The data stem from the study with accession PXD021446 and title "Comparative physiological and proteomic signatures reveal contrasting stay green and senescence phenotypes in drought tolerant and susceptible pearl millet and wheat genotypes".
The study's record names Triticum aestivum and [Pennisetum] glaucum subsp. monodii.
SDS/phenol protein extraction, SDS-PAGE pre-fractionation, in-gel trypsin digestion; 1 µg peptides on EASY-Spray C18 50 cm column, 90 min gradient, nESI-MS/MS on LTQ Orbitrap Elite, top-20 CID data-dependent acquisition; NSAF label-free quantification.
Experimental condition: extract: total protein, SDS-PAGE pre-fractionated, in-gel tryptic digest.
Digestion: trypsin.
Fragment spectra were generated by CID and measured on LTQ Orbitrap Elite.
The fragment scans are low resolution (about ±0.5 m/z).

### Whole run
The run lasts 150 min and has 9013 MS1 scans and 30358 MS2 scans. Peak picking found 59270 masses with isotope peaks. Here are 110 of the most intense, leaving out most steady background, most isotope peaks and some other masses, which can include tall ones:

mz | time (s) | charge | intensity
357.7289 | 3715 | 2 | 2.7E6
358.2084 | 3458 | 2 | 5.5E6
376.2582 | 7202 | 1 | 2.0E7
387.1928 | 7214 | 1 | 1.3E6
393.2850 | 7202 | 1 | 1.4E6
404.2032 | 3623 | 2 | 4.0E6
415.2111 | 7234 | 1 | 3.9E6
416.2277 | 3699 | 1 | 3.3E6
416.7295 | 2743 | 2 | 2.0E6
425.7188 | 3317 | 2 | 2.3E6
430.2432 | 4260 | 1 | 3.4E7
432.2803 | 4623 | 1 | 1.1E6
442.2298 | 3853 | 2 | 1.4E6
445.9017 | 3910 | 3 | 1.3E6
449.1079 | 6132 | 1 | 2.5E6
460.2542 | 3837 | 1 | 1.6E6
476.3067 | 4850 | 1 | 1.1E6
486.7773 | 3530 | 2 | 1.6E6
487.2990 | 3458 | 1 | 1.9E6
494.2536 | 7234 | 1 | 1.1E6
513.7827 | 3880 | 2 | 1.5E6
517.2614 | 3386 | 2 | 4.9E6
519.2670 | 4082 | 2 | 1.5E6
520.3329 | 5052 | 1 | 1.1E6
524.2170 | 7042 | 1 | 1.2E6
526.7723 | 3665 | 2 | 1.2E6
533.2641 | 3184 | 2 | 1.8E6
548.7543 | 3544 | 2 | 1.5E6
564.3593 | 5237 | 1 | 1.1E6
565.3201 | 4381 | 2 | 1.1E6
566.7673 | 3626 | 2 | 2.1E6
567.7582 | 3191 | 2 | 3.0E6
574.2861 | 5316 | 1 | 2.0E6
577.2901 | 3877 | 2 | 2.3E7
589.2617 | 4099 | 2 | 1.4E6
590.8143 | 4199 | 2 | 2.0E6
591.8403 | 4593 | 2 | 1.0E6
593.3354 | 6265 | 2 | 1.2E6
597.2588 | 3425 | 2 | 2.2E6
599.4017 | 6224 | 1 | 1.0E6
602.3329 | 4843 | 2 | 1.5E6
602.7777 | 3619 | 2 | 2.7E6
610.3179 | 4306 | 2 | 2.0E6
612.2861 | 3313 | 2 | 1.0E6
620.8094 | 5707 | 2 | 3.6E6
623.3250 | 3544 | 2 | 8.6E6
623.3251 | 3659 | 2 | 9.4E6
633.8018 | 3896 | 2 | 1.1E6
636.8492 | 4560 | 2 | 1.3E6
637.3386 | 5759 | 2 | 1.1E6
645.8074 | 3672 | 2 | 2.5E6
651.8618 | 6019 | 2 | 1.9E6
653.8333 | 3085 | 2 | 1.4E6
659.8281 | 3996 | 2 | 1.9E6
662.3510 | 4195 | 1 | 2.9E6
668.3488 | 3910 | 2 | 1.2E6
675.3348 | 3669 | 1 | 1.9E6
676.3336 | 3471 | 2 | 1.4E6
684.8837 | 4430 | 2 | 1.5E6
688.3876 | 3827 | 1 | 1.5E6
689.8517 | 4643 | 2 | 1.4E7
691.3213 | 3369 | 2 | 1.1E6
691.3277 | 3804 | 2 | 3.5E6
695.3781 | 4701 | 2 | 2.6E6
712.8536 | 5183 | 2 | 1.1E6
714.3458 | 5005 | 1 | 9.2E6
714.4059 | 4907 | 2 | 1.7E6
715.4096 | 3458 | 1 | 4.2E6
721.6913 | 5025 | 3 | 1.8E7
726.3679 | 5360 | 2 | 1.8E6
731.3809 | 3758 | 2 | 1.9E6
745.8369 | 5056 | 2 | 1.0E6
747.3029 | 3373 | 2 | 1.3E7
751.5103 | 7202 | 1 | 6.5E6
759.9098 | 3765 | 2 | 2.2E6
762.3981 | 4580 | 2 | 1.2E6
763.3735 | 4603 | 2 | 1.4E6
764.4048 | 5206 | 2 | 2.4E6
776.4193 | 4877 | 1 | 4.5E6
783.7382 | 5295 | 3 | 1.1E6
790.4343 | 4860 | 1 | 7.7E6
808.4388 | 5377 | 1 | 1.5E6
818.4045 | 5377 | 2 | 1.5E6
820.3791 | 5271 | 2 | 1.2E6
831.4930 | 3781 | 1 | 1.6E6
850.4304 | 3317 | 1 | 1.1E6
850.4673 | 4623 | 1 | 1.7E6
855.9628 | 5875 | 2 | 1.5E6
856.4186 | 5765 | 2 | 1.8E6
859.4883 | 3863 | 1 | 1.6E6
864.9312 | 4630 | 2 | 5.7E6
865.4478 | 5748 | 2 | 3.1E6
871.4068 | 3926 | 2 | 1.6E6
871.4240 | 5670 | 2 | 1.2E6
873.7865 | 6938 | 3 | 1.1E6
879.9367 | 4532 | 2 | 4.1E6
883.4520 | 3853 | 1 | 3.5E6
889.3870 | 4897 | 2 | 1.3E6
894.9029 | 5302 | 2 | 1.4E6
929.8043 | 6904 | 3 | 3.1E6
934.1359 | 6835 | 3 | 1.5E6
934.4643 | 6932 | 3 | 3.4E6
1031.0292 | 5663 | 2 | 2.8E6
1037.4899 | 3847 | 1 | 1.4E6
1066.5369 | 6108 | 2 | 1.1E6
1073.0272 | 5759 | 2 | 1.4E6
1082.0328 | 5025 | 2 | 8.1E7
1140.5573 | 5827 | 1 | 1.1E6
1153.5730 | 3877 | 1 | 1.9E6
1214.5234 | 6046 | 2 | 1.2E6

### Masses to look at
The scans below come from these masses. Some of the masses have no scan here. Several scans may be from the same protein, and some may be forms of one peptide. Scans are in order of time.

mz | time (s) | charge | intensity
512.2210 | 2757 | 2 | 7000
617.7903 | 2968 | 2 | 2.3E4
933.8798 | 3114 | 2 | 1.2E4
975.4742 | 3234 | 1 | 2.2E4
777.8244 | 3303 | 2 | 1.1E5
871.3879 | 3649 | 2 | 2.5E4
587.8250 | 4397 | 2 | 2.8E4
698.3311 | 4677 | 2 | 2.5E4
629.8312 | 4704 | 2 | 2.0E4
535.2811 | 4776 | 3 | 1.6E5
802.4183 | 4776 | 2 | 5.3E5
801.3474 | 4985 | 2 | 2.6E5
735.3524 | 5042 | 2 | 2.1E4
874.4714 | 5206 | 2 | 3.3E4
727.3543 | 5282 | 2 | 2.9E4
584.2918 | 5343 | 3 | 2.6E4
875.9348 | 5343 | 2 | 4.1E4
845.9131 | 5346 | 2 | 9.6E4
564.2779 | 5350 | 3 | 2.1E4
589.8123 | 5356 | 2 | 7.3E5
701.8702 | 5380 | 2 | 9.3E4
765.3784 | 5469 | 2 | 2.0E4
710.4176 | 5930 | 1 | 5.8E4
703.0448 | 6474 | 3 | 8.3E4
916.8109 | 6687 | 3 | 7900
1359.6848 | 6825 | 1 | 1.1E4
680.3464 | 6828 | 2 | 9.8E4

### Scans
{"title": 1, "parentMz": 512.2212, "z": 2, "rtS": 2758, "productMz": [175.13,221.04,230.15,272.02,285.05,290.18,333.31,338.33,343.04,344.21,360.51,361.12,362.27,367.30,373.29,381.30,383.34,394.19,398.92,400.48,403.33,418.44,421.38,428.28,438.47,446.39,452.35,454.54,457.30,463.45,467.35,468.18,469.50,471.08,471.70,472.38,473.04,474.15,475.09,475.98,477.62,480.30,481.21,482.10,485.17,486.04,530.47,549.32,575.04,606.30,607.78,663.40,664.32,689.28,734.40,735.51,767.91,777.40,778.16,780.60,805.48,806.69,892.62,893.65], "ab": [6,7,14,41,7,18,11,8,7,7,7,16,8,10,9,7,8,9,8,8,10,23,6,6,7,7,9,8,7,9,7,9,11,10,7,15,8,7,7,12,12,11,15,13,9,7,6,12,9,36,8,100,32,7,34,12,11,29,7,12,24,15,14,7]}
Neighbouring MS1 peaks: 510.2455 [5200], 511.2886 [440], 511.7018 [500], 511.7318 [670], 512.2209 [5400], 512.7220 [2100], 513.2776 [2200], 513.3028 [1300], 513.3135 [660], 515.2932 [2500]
Labelled peaks: y7+ at 663.40 | y6+ at 606.30 | y8+ at 734.40 | y7+ M+1 at 664.32 | y9+ at 805.48 | y2+ or b3+ at 290.18 | b4+ at 361.12 | y8+ M+1 at 735.51 | y5+ at 549.32 | a4+ at 333.31 | y9++ or y3-H2O+ at 403.33 | b6-H2O+ at 457.30 | b4-NH3+ at 344.21 | y1+ at 175.13 | y3+ at 421.38
Possible peptides:
#1 MSAAGGGAMDR (99%)

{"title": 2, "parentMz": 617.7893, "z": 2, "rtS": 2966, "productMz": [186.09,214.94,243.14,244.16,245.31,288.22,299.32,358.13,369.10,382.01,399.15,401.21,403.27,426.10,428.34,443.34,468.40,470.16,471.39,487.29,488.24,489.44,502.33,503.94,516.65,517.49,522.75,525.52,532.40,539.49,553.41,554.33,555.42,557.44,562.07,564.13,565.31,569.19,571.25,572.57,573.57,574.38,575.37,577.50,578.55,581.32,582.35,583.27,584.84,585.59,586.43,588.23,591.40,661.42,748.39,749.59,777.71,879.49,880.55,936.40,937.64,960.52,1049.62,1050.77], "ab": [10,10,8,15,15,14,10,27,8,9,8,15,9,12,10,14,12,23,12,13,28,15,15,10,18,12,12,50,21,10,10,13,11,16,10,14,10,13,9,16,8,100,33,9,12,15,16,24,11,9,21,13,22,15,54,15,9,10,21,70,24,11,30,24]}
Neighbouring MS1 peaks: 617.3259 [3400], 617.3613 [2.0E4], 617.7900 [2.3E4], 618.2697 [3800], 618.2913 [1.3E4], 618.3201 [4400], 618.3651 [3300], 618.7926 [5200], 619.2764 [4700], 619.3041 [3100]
Labelled peaks: b6+ at 574.38 | y8+ at 936.40 | y6+ at 748.39 | y9++ at 525.52 | b6+ M+1 at 575.37 | y9+ at 1049.62 | y9+ M+1 at 1050.77 | y4+ at 532.40 | y5+ at 661.42 | b5+ at 487.29 | b9+ at 960.52 | b3+ at 299.32 | b2+ at 186.09 | y7+ at 879.49 | y3+ at 403.27
Possible peptides:
#1 GQLGMSEEQQK (99%)

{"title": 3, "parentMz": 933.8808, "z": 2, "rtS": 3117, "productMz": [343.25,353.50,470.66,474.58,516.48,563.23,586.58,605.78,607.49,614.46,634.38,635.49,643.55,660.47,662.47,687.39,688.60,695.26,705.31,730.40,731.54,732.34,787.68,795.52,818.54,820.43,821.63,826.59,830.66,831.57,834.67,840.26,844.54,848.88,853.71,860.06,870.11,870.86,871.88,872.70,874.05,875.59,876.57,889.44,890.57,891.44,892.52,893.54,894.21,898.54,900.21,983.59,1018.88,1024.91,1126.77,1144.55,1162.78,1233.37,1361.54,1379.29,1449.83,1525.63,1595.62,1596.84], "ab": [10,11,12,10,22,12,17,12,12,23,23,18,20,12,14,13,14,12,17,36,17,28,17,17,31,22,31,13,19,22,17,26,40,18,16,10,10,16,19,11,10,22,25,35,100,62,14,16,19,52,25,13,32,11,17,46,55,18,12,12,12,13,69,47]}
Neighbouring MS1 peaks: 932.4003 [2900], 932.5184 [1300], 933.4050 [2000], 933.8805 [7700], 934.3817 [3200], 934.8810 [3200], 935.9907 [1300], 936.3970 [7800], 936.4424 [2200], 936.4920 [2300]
Labelled peaks: b19+ at 1595.62 | y14+ at 1162.78 | y10+ at 844.54 | y8+ at 730.40 | y12+ at 1018.88 | b6+ at 634.38 | b9-H2O+ at 831.57 | y7+ at 643.55 | y8+ M+1 at 731.54 | y6+ at 586.58 | y9+ at 787.68 | b7+ at 705.31 | b7-H2O+ at 687.39 | y10-H2O+ at 826.59 | b5+ at 563.23 | y3+ at 343.25
Possible peptides:
#1 (ac)-M(ox)NSGDAAGSSSGGSGDAGAPR (99%)

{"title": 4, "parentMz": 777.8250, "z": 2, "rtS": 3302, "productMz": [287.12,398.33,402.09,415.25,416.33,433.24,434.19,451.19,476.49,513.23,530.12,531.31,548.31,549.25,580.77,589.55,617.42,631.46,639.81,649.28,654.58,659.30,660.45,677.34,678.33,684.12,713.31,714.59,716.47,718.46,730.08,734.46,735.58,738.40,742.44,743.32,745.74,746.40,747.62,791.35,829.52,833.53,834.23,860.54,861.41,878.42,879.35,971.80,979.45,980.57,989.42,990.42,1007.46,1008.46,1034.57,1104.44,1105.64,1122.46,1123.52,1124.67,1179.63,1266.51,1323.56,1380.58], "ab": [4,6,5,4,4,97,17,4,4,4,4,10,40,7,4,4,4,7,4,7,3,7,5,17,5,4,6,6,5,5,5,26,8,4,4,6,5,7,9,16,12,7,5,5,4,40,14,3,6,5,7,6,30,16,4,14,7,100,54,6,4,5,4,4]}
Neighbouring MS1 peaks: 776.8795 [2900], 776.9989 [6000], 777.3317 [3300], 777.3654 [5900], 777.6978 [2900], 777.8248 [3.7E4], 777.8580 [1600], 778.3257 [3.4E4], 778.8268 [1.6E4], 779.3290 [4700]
Labelled peaks: y12+ at 1122.46 | y5+ or b3+ at 433.24 | y12+ M+1 at 1123.52 | y10+ at 878.42 | y6+ or b4+ at 548.31 | y11+ at 1007.46 | y8+ at 734.46 | b5+ or y7+ at 677.34 | y11+ M+1 at 1008.46 | y9+ at 791.35 | y10+ M+1 at 879.35 | b10-H2O+ or y12-H2O+ at 1104.44 | b4-NH3+ or y6-NH3+ at 531.31 | y8+ M+1 at 735.58 | a5+ at 649.28 | b6-H2O+ at 746.40 | y14++ at 713.31 | a9+ at 979.45 | b12+ at 1266.51 | b14+ at 1380.58 | b11+ at 1179.63 | y13++ at 639.81 | b13+ at 1323.56
Possible peptides:
#1 (ac)-SFRDESGGEDGSGGR (99%)

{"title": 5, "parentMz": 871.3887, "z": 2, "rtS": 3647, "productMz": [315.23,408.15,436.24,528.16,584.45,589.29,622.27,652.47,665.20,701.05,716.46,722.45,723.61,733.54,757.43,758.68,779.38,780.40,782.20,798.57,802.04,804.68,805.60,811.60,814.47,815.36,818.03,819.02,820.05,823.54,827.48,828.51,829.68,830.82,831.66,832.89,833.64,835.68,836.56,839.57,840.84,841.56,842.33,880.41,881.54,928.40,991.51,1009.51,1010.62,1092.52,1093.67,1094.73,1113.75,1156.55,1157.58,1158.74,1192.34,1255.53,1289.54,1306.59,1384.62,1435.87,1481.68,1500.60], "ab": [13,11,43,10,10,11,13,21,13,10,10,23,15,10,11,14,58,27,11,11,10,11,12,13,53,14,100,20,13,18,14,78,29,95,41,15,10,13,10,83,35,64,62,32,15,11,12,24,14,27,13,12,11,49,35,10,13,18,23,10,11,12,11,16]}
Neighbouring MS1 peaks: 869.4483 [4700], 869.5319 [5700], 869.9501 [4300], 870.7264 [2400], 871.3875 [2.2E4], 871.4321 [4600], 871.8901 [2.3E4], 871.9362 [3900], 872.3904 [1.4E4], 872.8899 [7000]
Labelled peaks: y9+ at 779.38 | y16++ at 814.47 | y12+ at 1156.55 | y4+ at 436.24 | y12+ M+1 at 1157.58 | y10+ at 880.41 | y9+ M+1 at 780.40 | y11+ at 1009.51 | y8+ at 722.45 | b13-NH3+ at 1289.54 | y13+ at 1255.53 | y10+ M+1 at 881.54 | y11+ M+1 at 1010.62 | y7+ at 665.20 | y14+ at 1384.62 | b16++ at 798.57 | b13+ at 1306.59
Possible peptides:
#1 (carb)-AKDEVM(ox)ETGGGGDFAAK (50%)
#2 AK(carb)DEVM(ox)ETGGGGDFAAK (40%)

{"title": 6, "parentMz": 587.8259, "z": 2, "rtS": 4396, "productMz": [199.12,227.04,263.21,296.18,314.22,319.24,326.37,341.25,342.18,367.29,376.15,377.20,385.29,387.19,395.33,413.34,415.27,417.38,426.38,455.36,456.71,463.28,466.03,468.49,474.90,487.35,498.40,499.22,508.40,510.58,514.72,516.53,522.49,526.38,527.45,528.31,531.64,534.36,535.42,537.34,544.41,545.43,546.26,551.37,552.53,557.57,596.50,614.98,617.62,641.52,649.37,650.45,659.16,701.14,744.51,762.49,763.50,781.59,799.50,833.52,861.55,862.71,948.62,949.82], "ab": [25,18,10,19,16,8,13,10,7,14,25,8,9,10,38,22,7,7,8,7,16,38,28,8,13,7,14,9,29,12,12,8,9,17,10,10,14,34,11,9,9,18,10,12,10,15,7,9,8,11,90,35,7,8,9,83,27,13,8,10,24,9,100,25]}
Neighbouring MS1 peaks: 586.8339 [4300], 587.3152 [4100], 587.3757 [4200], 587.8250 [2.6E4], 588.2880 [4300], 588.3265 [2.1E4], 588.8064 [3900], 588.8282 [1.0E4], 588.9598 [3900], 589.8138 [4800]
Labelled peaks: y10+ at 948.62 | y7+ at 649.37 | y8+ at 762.49 | b4-H2O+ at 395.33 | y5+ at 463.28 | y7+ M+1 at 650.45 | y6+ at 534.36 | b5-H2O+ at 508.40 | y8+ M+1 at 763.50 | y4+ at 376.15 | y9+ at 861.55 | b4+ at 413.34 | b3-H2O+ at 296.18 | b5+ at 526.38 | b3+ at 314.22 | a5+ at 498.40 | y10++ at 474.90 | b8-H2O+ at 781.59 | y6+ M+1 at 535.42 | b6+ at 641.52 | a4+ at 385.29 | y9+ M+1 at 862.71 | b8+ at 799.50 | y4+ M+1 at 377.20 | y3+ at 319.24
Possible peptides:
#1 ILSVLDASGSGR (99%)

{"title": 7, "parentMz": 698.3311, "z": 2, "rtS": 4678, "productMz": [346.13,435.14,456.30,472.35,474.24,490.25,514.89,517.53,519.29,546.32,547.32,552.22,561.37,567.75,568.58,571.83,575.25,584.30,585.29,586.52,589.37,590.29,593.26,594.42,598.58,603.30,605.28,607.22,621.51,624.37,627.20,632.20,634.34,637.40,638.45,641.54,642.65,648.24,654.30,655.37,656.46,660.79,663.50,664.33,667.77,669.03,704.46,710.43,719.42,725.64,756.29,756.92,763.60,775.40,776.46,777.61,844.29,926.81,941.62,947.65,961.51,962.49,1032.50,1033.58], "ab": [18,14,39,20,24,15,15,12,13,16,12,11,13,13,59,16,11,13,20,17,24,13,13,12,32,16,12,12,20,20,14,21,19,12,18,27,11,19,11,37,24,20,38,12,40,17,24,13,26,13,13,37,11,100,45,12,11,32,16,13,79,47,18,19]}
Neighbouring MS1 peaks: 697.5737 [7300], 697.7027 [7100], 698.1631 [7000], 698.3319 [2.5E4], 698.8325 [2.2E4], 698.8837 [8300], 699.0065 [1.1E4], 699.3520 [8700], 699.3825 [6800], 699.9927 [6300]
Labelled peaks: y7+ at 775.40 | y8+ at 961.51 | y8+ M+1 at 962.49 | y7+ M+1 at 776.46 | y4-H2O+ at 456.30 | y10++ at 598.58 | y5+ at 589.37 | y6+ at 704.46 | y4+ at 474.24 | b5+ at 621.51 | y9+ at 1032.50 | b5-H2O+ at 603.30 | b4+ at 435.14
Possible peptides:
#1 LSYAWADDAEVR (99%)

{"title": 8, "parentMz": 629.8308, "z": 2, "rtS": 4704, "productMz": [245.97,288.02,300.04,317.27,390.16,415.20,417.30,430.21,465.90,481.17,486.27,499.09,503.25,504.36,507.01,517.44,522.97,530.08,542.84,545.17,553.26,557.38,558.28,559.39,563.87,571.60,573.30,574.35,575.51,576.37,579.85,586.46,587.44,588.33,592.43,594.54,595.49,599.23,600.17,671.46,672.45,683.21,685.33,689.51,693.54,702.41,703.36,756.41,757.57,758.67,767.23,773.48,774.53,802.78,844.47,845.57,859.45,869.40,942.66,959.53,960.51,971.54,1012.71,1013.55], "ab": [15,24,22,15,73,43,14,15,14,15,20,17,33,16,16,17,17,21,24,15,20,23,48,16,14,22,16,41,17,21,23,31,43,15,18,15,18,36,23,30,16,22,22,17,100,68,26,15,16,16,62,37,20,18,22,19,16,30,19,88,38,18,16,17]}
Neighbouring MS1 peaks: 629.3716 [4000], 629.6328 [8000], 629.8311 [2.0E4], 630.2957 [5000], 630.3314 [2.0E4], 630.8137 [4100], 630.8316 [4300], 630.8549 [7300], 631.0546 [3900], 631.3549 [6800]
Labelled peaks: y9+ at 959.53 | y3+ at 390.16 | y6+ at 702.41 | b3+ at 415.20 | y5+ at 574.35 | y9+ M+1 at 960.51 | y7+ at 773.48 | y4+ at 503.25 | b8+ at 869.40 | y6+ M+1 at 703.36 | b5+ or y5-NH3+ at 557.38 | y8+ at 844.47 | b2+ at 300.04 | b6+ at 685.33 | y7+ M+1 at 774.53 | b4+ at 486.27 | y5+ M+1 at 575.51 | y10++ at 573.30 | b7+ at 756.41
Possible peptides:
#1 LWDAAQALSQR (99%)

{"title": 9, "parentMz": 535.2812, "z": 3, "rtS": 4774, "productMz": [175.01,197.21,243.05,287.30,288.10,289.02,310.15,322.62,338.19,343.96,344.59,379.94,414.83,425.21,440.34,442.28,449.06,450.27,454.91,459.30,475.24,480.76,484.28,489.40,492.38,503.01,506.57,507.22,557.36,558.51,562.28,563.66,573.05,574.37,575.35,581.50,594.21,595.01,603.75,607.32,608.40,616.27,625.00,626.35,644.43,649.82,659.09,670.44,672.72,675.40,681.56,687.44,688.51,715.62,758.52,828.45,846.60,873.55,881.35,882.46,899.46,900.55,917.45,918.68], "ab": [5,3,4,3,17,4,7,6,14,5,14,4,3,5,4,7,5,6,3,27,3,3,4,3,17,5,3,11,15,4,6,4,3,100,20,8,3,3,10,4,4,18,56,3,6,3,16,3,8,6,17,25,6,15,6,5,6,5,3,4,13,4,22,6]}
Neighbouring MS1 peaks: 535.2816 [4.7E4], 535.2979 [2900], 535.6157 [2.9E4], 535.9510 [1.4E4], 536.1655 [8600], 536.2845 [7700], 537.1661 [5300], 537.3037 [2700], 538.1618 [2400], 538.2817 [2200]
Labelled peaks: a6+ at 616.27 | y2+ or b3+ at 288.10 | b9-H2O++ at 492.38 | y11++ or b12++ at 659.09 | y12++ or b13++ at 715.62 | y9-H2O++ at 507.22 | b6+ at 644.43 | y8++ at 480.76
Possible peptides:
#1 SSLERADELDLSLR (99%)

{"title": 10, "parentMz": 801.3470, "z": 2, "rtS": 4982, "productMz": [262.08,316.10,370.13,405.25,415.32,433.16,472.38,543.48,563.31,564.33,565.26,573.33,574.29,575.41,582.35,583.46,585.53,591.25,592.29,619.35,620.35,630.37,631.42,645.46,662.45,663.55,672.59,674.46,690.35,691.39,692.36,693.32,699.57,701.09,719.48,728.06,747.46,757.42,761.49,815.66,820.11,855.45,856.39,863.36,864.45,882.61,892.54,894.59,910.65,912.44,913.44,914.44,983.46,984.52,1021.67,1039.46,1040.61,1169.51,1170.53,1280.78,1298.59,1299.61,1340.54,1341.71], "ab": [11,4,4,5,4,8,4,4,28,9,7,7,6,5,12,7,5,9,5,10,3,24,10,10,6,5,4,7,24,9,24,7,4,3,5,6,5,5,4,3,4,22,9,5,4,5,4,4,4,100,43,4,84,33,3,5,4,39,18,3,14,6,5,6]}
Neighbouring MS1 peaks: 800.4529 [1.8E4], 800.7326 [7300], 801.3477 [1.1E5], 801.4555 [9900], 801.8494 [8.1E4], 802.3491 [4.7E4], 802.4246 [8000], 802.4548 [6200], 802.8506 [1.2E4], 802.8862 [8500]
Labelled peaks: y8+ at 912.44 | y9+ at 983.46 | y8+ M+1 at 913.44 | y10+ at 1169.51 | y9+ M+1 at 984.52 | y5+ at 563.31 | y6+ at 692.36 | b6+ at 690.35 | y7+ at 855.45 | y10+ M+1 at 1170.53 | y11+ at 1298.59 | y2+ at 262.08 | b5+ at 619.35 | y5+ M+1 at 564.33 | y7+ M+1 at 856.39 | a5+ at 591.25 | b6+ M+1 at 691.39 | b4+ at 433.16 | y6+ M+1 at 693.32 | y11+ M+1 at 1299.61 | a6+ at 662.45 | y13++ at 728.06 | a4+ at 405.25 | b7+ at 747.46 | b9+ at 1039.46 | b12+ at 1340.54 | b8-H2O+ at 892.54 | b4-H2O+ at 415.32 | b9+ M+1 at 1040.61 | b5+ M+1 at 620.35
Possible peptides:
#1 FGVEWAGYEGEDSR (99%)

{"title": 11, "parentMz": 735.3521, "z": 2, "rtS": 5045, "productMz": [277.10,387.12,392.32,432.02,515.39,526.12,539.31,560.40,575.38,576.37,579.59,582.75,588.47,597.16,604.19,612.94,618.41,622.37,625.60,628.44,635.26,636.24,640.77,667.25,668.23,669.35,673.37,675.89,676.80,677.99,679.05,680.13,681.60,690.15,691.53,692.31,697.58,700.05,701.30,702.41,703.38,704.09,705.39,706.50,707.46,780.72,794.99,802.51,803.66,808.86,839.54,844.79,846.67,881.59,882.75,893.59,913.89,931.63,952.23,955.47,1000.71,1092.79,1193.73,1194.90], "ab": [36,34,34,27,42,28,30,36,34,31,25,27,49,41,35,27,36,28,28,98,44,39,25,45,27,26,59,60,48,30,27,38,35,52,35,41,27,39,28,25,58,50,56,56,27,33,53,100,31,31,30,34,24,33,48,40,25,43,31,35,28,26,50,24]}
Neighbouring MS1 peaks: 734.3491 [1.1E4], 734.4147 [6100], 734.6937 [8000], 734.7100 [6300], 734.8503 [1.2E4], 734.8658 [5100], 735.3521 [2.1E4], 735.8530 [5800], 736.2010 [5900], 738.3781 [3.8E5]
Labelled peaks: y7+ at 802.51 | y5+ at 628.44 | y10+ at 1193.73 | y8+ at 931.63 | y4+ at 515.39 | b2+ at 277.10 | b8+ at 955.47 | y7+ M+1 at 803.66 | b4+ at 539.31 | b5+ at 668.23 | y10+ M+1 at 1194.90
Possible peptides:
#1 M(ox)EDFESSLQVLR (99%)

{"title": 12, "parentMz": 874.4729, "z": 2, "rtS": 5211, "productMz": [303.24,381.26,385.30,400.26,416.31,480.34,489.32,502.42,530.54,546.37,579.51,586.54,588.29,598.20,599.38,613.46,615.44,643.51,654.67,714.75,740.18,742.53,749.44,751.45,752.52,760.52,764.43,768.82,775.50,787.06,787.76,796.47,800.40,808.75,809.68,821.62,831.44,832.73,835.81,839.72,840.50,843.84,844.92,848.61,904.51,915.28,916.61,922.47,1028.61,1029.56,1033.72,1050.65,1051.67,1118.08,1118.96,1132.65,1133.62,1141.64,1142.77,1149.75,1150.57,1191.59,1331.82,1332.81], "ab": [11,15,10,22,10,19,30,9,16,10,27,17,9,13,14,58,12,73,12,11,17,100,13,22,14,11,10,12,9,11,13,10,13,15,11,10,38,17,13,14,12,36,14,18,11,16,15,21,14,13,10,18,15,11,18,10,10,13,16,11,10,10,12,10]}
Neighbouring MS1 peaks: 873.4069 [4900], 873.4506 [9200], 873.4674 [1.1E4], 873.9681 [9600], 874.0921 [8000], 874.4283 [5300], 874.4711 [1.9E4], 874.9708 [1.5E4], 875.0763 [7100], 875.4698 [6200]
Labelled peaks: y5+ at 489.32 | y7+ at 751.45 | y8+ at 922.47 | y9+ at 1050.65 | y13++ at 740.18 | b10-H2O+ at 1142.77 | y9+ M+1 at 1051.67 | b6+ at 599.38 | y7+ M+1 at 752.52 | y8-H2O+ at 904.51 | y10+ at 1149.75 | y3+ at 303.24 | y10-NH3+ or a10+ at 1132.65 | y6+ at 588.29
Possible peptides:
#1 VIGSELVQK(carb)YVGEGAR (85%)

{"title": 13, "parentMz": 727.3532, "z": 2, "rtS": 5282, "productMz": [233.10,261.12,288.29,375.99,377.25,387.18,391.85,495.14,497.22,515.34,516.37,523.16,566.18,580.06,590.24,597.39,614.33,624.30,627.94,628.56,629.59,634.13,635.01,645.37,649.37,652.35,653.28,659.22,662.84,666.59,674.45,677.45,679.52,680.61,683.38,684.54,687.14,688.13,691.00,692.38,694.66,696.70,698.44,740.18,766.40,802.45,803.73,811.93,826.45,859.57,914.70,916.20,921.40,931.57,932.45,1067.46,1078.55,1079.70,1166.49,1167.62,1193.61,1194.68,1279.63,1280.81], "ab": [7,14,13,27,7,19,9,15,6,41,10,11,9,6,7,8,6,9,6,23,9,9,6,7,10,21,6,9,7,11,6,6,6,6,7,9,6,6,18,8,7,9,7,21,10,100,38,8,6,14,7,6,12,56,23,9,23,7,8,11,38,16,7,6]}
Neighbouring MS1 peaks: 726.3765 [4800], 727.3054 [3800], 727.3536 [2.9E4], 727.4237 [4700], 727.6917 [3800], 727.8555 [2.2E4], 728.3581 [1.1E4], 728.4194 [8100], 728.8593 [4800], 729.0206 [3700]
Compared with scan 11, the neutral mass is about 16.00 Da lighter. The peaks in common include that scan's y4+, y5+, y7+, y8+ and y10+. Moved by the same mass: scan 11's b2+ to 261.12, b4+ to 523.16, b5+ to 652.35.
Labelled peaks: y7+ at 802.45 | y8+ at 931.57 | y4+ at 515.34 | y10+ at 1193.61 | b3+ at 375.99 | y9+ at 1078.55 | y5+ at 628.56 | y8+ M+1 at 932.45 | b5+ at 652.35 | y3+ at 387.18 | y10+ M+1 at 1194.68 | a4+ at 495.14 | b2+ at 261.12 | y2+ at 288.29 | b8-H2O+ at 921.40 | b4+ at 523.16 | y4+ M+1 at 516.37 | a5+ at 624.30 | y5+ M+1 at 629.59 | b5-H2O+ at 634.13 | b9+ at 1067.46 | b10+ at 1166.49 | y10++ at 597.39 | y6-NH3+ at 698.44 | y9+ M+1 at 1079.70 | a2+ at 233.10 | b11+ at 1279.63 | y4-H2O+ at 497.22 | b5+ M+1 at 653.28 | b7+ at 826.45 | b11+ M+1 at 1280.81
Possible peptides:
#1 MEDFESSLQVLR (99%)

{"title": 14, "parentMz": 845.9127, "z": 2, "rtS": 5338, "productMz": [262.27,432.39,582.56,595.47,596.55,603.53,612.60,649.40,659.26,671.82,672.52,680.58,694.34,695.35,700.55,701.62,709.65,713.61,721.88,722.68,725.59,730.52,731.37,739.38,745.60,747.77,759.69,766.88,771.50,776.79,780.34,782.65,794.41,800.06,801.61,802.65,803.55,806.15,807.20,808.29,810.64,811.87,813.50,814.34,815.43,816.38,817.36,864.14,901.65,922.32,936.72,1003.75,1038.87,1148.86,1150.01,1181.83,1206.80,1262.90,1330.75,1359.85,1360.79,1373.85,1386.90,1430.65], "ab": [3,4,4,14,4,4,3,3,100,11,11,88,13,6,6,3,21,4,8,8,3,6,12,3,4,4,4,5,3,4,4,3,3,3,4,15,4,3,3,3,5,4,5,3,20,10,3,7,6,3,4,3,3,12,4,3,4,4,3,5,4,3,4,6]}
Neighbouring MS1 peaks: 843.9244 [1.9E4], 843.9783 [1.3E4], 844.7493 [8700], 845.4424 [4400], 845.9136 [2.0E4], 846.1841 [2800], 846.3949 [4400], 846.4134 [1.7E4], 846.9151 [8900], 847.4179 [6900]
Labelled peaks: y12++ at 680.58 | y5+ at 595.47 | y6+ at 694.34 | y9+ at 1148.86 | y13++ at 731.37 | y6+ M+1 at 695.35 | y12+ at 1359.85 | y4+ at 432.39 | y12+ M+1 at 1360.79 | y10++ at 603.53 | y5+ M+1 at 596.55 | y9+ M+1 at 1150.01 | y11+ at 1262.90 | y2+ at 262.27 | b12+ at 1330.75
Possible peptides:
#1 DDTPGGPWK(carb)VYAVSR (85%)

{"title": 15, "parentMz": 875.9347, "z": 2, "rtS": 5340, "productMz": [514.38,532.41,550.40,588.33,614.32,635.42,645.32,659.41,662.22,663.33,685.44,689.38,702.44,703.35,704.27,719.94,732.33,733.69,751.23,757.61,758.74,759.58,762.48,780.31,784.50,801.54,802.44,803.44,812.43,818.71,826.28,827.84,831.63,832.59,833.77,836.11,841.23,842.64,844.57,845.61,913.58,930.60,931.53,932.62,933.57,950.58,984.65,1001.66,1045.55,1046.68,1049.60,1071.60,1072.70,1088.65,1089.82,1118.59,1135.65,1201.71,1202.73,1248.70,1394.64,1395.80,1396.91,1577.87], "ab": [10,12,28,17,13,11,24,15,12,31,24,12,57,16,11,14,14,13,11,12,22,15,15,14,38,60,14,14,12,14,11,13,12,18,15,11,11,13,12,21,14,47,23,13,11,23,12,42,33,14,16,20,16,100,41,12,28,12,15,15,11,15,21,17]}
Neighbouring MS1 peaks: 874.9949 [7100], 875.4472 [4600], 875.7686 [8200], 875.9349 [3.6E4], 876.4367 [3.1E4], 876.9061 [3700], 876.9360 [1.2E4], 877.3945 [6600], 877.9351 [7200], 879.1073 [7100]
Labelled peaks: y9+ at 1088.65 | y6+ at 801.54 | y5+ at 702.44 | y7+ at 930.60 | y8+ at 1001.66 | y9+ M+1 at 1089.82 | y6-NH3+ at 784.50 | b6+ at 663.33 | b5+ at 550.40 | a11+ at 1135.65 | b6-H2O+ at 645.32 | y5-NH3+ at 685.44 | y7+ M+1 at 931.53 | b9+ at 950.58 | y9-NH3+ at 1071.60 | y4+ at 588.33 | y9-NH3+ M+1 at 1072.70 | y5+ M+1 at 703.35 | b10+ at 1049.60 | y6+ M+1 at 802.44 | b7-H2O+ at 732.33 | y7-NH3+ at 913.58 | y10+ at 1201.71 | a6+ at 635.42
Possible peptides:
#1 GFETDISAEVNEIK(carb)R (90%)

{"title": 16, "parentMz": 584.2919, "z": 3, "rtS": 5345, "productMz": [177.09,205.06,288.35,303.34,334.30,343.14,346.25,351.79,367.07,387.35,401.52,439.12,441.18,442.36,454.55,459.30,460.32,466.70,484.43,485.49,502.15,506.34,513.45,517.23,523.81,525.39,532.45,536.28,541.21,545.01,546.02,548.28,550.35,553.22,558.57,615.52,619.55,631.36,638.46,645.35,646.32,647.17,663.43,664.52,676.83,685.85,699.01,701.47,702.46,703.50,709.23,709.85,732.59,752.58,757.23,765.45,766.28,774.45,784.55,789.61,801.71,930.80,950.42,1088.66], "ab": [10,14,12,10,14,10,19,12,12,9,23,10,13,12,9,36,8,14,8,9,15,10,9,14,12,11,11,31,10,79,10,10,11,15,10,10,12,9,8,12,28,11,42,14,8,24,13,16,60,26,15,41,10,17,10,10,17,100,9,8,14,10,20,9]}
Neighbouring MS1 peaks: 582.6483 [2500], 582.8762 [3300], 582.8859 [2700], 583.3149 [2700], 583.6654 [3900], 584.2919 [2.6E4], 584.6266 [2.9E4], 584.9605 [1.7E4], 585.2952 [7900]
The same neutral mass as scan 15, in a different charge state and at about the same time. Recurring here: scan 15's b5+, b6+, b9+, y5+ and y9+.
Labelled peaks: y9++ at 545.01 | y5+ at 702.46 | b6+ at 663.43 | y12++ at 709.85 | y3+ at 459.30 | y6++ or y10+++ at 401.52 | b9+ at 950.42 | y2+ at 346.25 | b3+ at 334.30 | b2+ at 205.06 | b6+ M+1 at 664.52 | b6-H2O+ at 645.35 | b10++ at 525.39 | b5+ at 550.35 | a2+ at 177.09 | y9+ at 1088.66 | y3+ M+1 at 460.32
Possible peptides:
#1 GFETDISAEVNEIK(carb)R (90%)

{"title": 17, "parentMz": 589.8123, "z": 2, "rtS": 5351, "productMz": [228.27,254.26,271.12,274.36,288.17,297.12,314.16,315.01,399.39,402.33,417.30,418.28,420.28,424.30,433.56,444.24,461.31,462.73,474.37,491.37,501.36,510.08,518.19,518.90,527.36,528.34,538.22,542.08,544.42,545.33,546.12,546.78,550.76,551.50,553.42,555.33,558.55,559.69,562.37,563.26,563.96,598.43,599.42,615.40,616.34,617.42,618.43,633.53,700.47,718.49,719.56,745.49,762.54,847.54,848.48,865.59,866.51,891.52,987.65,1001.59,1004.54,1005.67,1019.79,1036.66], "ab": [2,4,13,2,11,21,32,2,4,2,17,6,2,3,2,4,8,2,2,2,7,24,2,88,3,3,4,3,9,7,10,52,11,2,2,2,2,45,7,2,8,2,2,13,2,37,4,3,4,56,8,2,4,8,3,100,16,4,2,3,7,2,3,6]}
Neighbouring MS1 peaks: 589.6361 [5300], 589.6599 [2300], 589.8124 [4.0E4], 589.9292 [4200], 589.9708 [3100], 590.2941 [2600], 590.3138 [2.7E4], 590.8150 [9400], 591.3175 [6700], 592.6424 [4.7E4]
Labelled peaks: y3+ at 417.30 | a7+ at 847.54 | b4-H2O+ at 501.36 | b8+ at 1004.54 | y3+ M+1 at 418.28 | y3-H2O+ at 399.39 | b6+ at 762.54 | y4-H2O+ at 527.36 | b3-H2O+ at 402.33 | b8-NH3+ at 987.65 | b3+ at 420.28 | b8+ M+1 at 1005.67 | b6-NH3+ at 745.49
Possible peptides:
#1 (carb)-FKTVDQLER (30%)
#2 FK(carb)TVDQLER (25%)

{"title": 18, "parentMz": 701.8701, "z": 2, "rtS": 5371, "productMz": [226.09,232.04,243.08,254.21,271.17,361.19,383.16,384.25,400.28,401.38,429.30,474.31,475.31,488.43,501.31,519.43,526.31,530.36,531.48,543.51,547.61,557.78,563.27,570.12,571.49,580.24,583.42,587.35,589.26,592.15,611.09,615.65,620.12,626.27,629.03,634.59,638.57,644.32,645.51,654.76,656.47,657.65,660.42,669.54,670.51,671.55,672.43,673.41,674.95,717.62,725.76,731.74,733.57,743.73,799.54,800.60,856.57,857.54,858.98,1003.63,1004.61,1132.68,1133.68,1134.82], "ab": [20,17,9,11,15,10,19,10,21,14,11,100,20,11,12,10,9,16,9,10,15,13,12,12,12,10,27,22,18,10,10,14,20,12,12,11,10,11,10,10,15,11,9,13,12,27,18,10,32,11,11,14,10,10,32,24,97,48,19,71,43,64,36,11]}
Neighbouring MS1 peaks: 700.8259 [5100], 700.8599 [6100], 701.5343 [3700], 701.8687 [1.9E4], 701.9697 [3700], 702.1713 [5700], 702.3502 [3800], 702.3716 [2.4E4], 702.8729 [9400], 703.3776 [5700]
Labelled peaks: y4+ at 474.31 | y8+ at 856.57 | y9+ at 1003.63 | y10+ at 1132.68 | y8+ M+1 at 857.54 | y9+ M+1 at 1004.61 | y10+ M+1 at 1133.68 | y7+ at 799.54 | b5-NH3+ at 587.35 | b3+ at 400.28 | y4+ M+1 at 475.31 | y5+ at 589.26 | b4-NH3+ at 530.36 | b2+ at 271.17 | b2-NH3+ at 254.21 | a4+ at 519.43 | y3+ at 361.19
Possible peptides:
#1 K(carb)VEFGLPDLEGR (45%)
#2 (carb)-KVEFGLPDLEGR (45%)

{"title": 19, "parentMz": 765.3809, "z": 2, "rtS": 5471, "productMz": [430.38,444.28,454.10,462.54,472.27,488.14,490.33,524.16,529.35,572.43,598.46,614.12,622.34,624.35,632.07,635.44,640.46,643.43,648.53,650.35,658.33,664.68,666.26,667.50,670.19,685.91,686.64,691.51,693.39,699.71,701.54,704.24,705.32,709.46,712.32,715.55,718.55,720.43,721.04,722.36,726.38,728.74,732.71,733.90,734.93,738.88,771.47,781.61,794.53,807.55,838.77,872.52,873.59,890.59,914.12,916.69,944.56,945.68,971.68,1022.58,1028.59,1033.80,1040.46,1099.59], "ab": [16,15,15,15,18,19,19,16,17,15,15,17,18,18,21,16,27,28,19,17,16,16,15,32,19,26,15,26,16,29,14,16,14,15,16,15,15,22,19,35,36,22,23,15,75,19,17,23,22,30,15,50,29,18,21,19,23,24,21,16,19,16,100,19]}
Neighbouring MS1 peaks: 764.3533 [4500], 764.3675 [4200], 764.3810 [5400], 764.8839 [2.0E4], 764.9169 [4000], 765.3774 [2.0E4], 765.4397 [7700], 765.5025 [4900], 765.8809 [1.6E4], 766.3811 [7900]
Labelled peaks: -
Possible peptides: unidentified

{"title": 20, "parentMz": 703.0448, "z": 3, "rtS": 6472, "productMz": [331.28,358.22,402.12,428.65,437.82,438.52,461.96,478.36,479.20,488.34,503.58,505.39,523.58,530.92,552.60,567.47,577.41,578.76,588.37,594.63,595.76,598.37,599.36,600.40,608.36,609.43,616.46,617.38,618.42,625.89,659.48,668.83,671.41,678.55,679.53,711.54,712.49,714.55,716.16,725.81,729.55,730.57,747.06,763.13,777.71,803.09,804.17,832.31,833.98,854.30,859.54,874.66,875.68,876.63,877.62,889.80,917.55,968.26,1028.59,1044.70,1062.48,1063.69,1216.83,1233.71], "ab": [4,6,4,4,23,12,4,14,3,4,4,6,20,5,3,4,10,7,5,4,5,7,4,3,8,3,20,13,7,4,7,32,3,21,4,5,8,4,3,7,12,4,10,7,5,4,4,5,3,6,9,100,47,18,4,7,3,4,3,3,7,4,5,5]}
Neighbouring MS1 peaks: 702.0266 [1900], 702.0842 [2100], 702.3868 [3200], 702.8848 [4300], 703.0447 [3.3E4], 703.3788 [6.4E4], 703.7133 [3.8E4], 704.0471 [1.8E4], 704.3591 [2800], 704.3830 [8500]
Labelled peaks: y8+ or y17++ at 874.66 | y8++ or b8++ at 437.82 | y5+ at 577.41
Possible peptides:
#1 VM(ox)IQSEGLTGSNLLAAFIAR (35%)

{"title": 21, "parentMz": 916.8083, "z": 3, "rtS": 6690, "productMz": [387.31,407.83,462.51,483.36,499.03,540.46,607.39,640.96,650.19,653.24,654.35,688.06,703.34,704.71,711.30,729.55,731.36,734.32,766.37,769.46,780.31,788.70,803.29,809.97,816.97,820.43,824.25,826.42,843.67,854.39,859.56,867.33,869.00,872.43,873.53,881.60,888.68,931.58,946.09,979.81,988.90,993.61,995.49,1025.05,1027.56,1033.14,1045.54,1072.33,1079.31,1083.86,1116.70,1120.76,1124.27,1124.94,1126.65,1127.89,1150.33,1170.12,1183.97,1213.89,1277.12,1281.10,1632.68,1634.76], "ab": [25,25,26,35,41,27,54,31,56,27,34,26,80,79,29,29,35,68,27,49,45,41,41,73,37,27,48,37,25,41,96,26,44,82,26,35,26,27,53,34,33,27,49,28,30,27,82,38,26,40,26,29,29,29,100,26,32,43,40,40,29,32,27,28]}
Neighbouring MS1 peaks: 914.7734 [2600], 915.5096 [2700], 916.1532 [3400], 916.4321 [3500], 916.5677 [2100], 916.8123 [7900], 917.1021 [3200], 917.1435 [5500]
Labelled peaks: b10+ at 1126.65 | y7+ at 859.56 | y9+ at 1045.54 | b16++ at 816.97 | b9+ at 1027.56 | y13++ at 711.30 | b22++ at 1124.27 | b6-H2O+ at 653.24 | b16+ at 1632.68 | y10+ at 1116.70 | y3+ at 387.31 | b17-H2O++ at 843.67
Possible peptides:
#1 ILDTLDEVQVSGGSAFAEGPFLDVLR (90%)

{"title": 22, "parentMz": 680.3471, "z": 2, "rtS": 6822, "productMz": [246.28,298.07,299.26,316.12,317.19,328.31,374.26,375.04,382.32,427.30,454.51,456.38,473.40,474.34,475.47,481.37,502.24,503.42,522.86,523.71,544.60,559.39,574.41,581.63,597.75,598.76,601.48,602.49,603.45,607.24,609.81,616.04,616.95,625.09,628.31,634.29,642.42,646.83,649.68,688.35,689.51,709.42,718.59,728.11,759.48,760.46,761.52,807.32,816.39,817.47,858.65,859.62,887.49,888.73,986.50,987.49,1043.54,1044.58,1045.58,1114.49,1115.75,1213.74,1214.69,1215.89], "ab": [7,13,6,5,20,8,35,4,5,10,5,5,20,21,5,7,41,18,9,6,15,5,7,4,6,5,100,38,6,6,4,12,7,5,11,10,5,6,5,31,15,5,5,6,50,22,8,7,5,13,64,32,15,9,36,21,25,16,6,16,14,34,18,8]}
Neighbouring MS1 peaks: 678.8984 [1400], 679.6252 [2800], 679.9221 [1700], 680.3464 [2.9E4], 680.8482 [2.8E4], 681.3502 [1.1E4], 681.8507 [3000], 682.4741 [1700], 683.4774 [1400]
Labelled peaks: y7+ at 601.48 | y9+ at 858.65 | b5+ at 759.48 | b3+ at 502.24 | y7+ M+1 at 602.49 | b8+ at 986.50 | y4+ at 374.26 | b11+ at 1213.74 | y9+ M+1 at 859.62 | b4+ at 688.35 | b9+ at 1043.54 | b5+ M+1 at 760.46 | b8+ M+1 at 987.49 | a3+ at 474.34 | y3+ at 317.19 | y5+ at 473.40 | b3+ M+1 at 503.42 | b11+ M+1 at 1214.69 | b10+ at 1114.49 | y6+ at 544.60 | b7+ at 887.49 | b4+ M+1 at 689.51 | b2-H2O+ at 298.07 | y11++ at 616.04 | y10++ at 522.86 | y2+ at 246.28 | b2+ at 316.12 | b6+ at 816.39 | y5-NH3+ at 456.38
Possible peptides:
#1 (ac)-SWWWAGAVGAVK (99%)

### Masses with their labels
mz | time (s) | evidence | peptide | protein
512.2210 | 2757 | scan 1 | MSAAGGGAMDR | Major facilitator superfamily (MFS) profile domain-containing protein (A0A3B5Y799)
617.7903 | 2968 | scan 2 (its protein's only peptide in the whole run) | GQLGMSEEQQK | Uncharacterized protein (A0A3B6QKG1) (rests on one peptide)
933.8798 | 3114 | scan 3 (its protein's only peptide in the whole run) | (ac)-M(ox)NSGDAAGSSSGGSGDAGAPR | ALA-interacting subunit (A0A3B6NP28) (rests on one peptide)
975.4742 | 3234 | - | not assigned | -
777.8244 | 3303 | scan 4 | (ac)-SFRDESGGEDGSGGR | Major facilitator superfamily (MFS) profile domain-containing protein (A0A3B5Y799)
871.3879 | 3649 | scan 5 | (carb)-AKDEVM(ox)ETGGGGDFAAK (site uncertain) | Uncharacterized protein (A0A9R1ES02)
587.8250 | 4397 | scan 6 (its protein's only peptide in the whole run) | ILSVLDASGSGR | EF-hand domain-containing protein (A0A9R1KD45) (rests on one peptide)
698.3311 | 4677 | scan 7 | LSYAWADDAEVR | Uncharacterized protein (A0A3B6KK47)
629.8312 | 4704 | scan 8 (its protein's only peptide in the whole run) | LWDAAQALSQR | Ubiquitin-like domain-containing protein (A0A9R1E5W5) (rests on one peptide)
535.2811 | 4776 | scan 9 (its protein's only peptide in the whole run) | SSLERADELDLSLR | C2H2-type domain-containing protein (A0A3B6JNB6) (rests on one peptide)
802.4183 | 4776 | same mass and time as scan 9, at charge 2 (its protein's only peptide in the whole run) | SSLERADELDLSLR | C2H2-type domain-containing protein (A0A3B6JNB6) (rests on one peptide)
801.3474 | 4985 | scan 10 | FGVEWAGYEGEDSR | PRISE-like Rossmann-fold domain-containing protein (A0A9R1FCH5)
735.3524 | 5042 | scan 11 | M(ox)EDFESSLQVLR | Major facilitator superfamily (MFS) profile domain-containing protein (A0A3B5Y799)
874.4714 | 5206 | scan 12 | VIGSELVQK(carb)YVGEGAR | AAA+ ATPase domain-containing protein (A0A9R1MW18)
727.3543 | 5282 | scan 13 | MEDFESSLQVLR | Major facilitator superfamily (MFS) profile domain-containing protein (A0A3B5Y799)
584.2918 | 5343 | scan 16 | GFETDISAEVNEIK(carb)R | Major facilitator superfamily (MFS) profile domain-containing protein (A0A3B5Y799)
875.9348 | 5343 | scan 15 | GFETDISAEVNEIK(carb)R | Major facilitator superfamily (MFS) profile domain-containing protein (A0A3B5Y799)
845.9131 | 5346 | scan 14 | DDTPGGPWK(carb)VYAVSR | PRISE-like Rossmann-fold domain-containing protein (A0A9R1FCH5)
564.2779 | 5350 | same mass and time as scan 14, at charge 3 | DDTPGGPWK(carb)VYAVSR | PRISE-like Rossmann-fold domain-containing protein (A0A9R1FCH5)
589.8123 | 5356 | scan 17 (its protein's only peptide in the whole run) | (carb)-FKTVDQLER (only a guess) | Uncharacterized protein (A0A3B6JF75), if the peptide is right (rests on one peptide)
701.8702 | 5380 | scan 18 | K(carb)VEFGLPDLEGR (site uncertain) | AAA+ ATPase domain-containing protein (A0A9R1MW18)
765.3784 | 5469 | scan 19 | not assigned | -
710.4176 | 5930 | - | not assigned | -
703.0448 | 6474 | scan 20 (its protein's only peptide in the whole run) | VM(ox)IQSEGLTGSNLLAAFIAR (only a guess) | Transposase (putative) gypsy type domain-containing protein (A0A7H4LDT8), if the peptide is right (rests on one peptide)
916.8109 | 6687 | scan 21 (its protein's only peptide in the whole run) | ILDTLDEVQVSGGSAFAEGPFLDVLR | Sucrose synthase (A0A9R1K6H8) (rests on one peptide)
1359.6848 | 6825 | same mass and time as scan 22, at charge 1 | (ac)-SWWWAGAVGAVK | PRISE-like Rossmann-fold domain-containing protein (A0A9R1FCH5)
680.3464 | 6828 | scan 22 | (ac)-SWWWAGAVGAVK | PRISE-like Rossmann-fold domain-containing protein (A0A9R1FCH5)

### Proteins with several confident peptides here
- Scans 1, 4, 11, 13, 15 and 16: 4 peptides of Major facilitator superfamily (MFS) profile domain-containing protein (LOC123069577, A0A3B5Y799, Triticum aestivum). These scans cover residues 2-16, 36-46 and 246-272 of its 500 residues.
- Scans 10, 14 and 22: 3 peptides of PRISE-like Rossmann-fold domain-containing protein (CFC21_038381, A0A9R1FCH5, Triticum aestivum). These scans cover residues 2-13, 51-65 and 301-314 of its 397 residues.
- Scans 12 and 18: 2 peptides of AAA+ ATPase domain-containing protein (CFC21_089633, A0A9R1MW18, Triticum aestivum). These scans cover residues 233-248 and 333-344 of its 426 residues.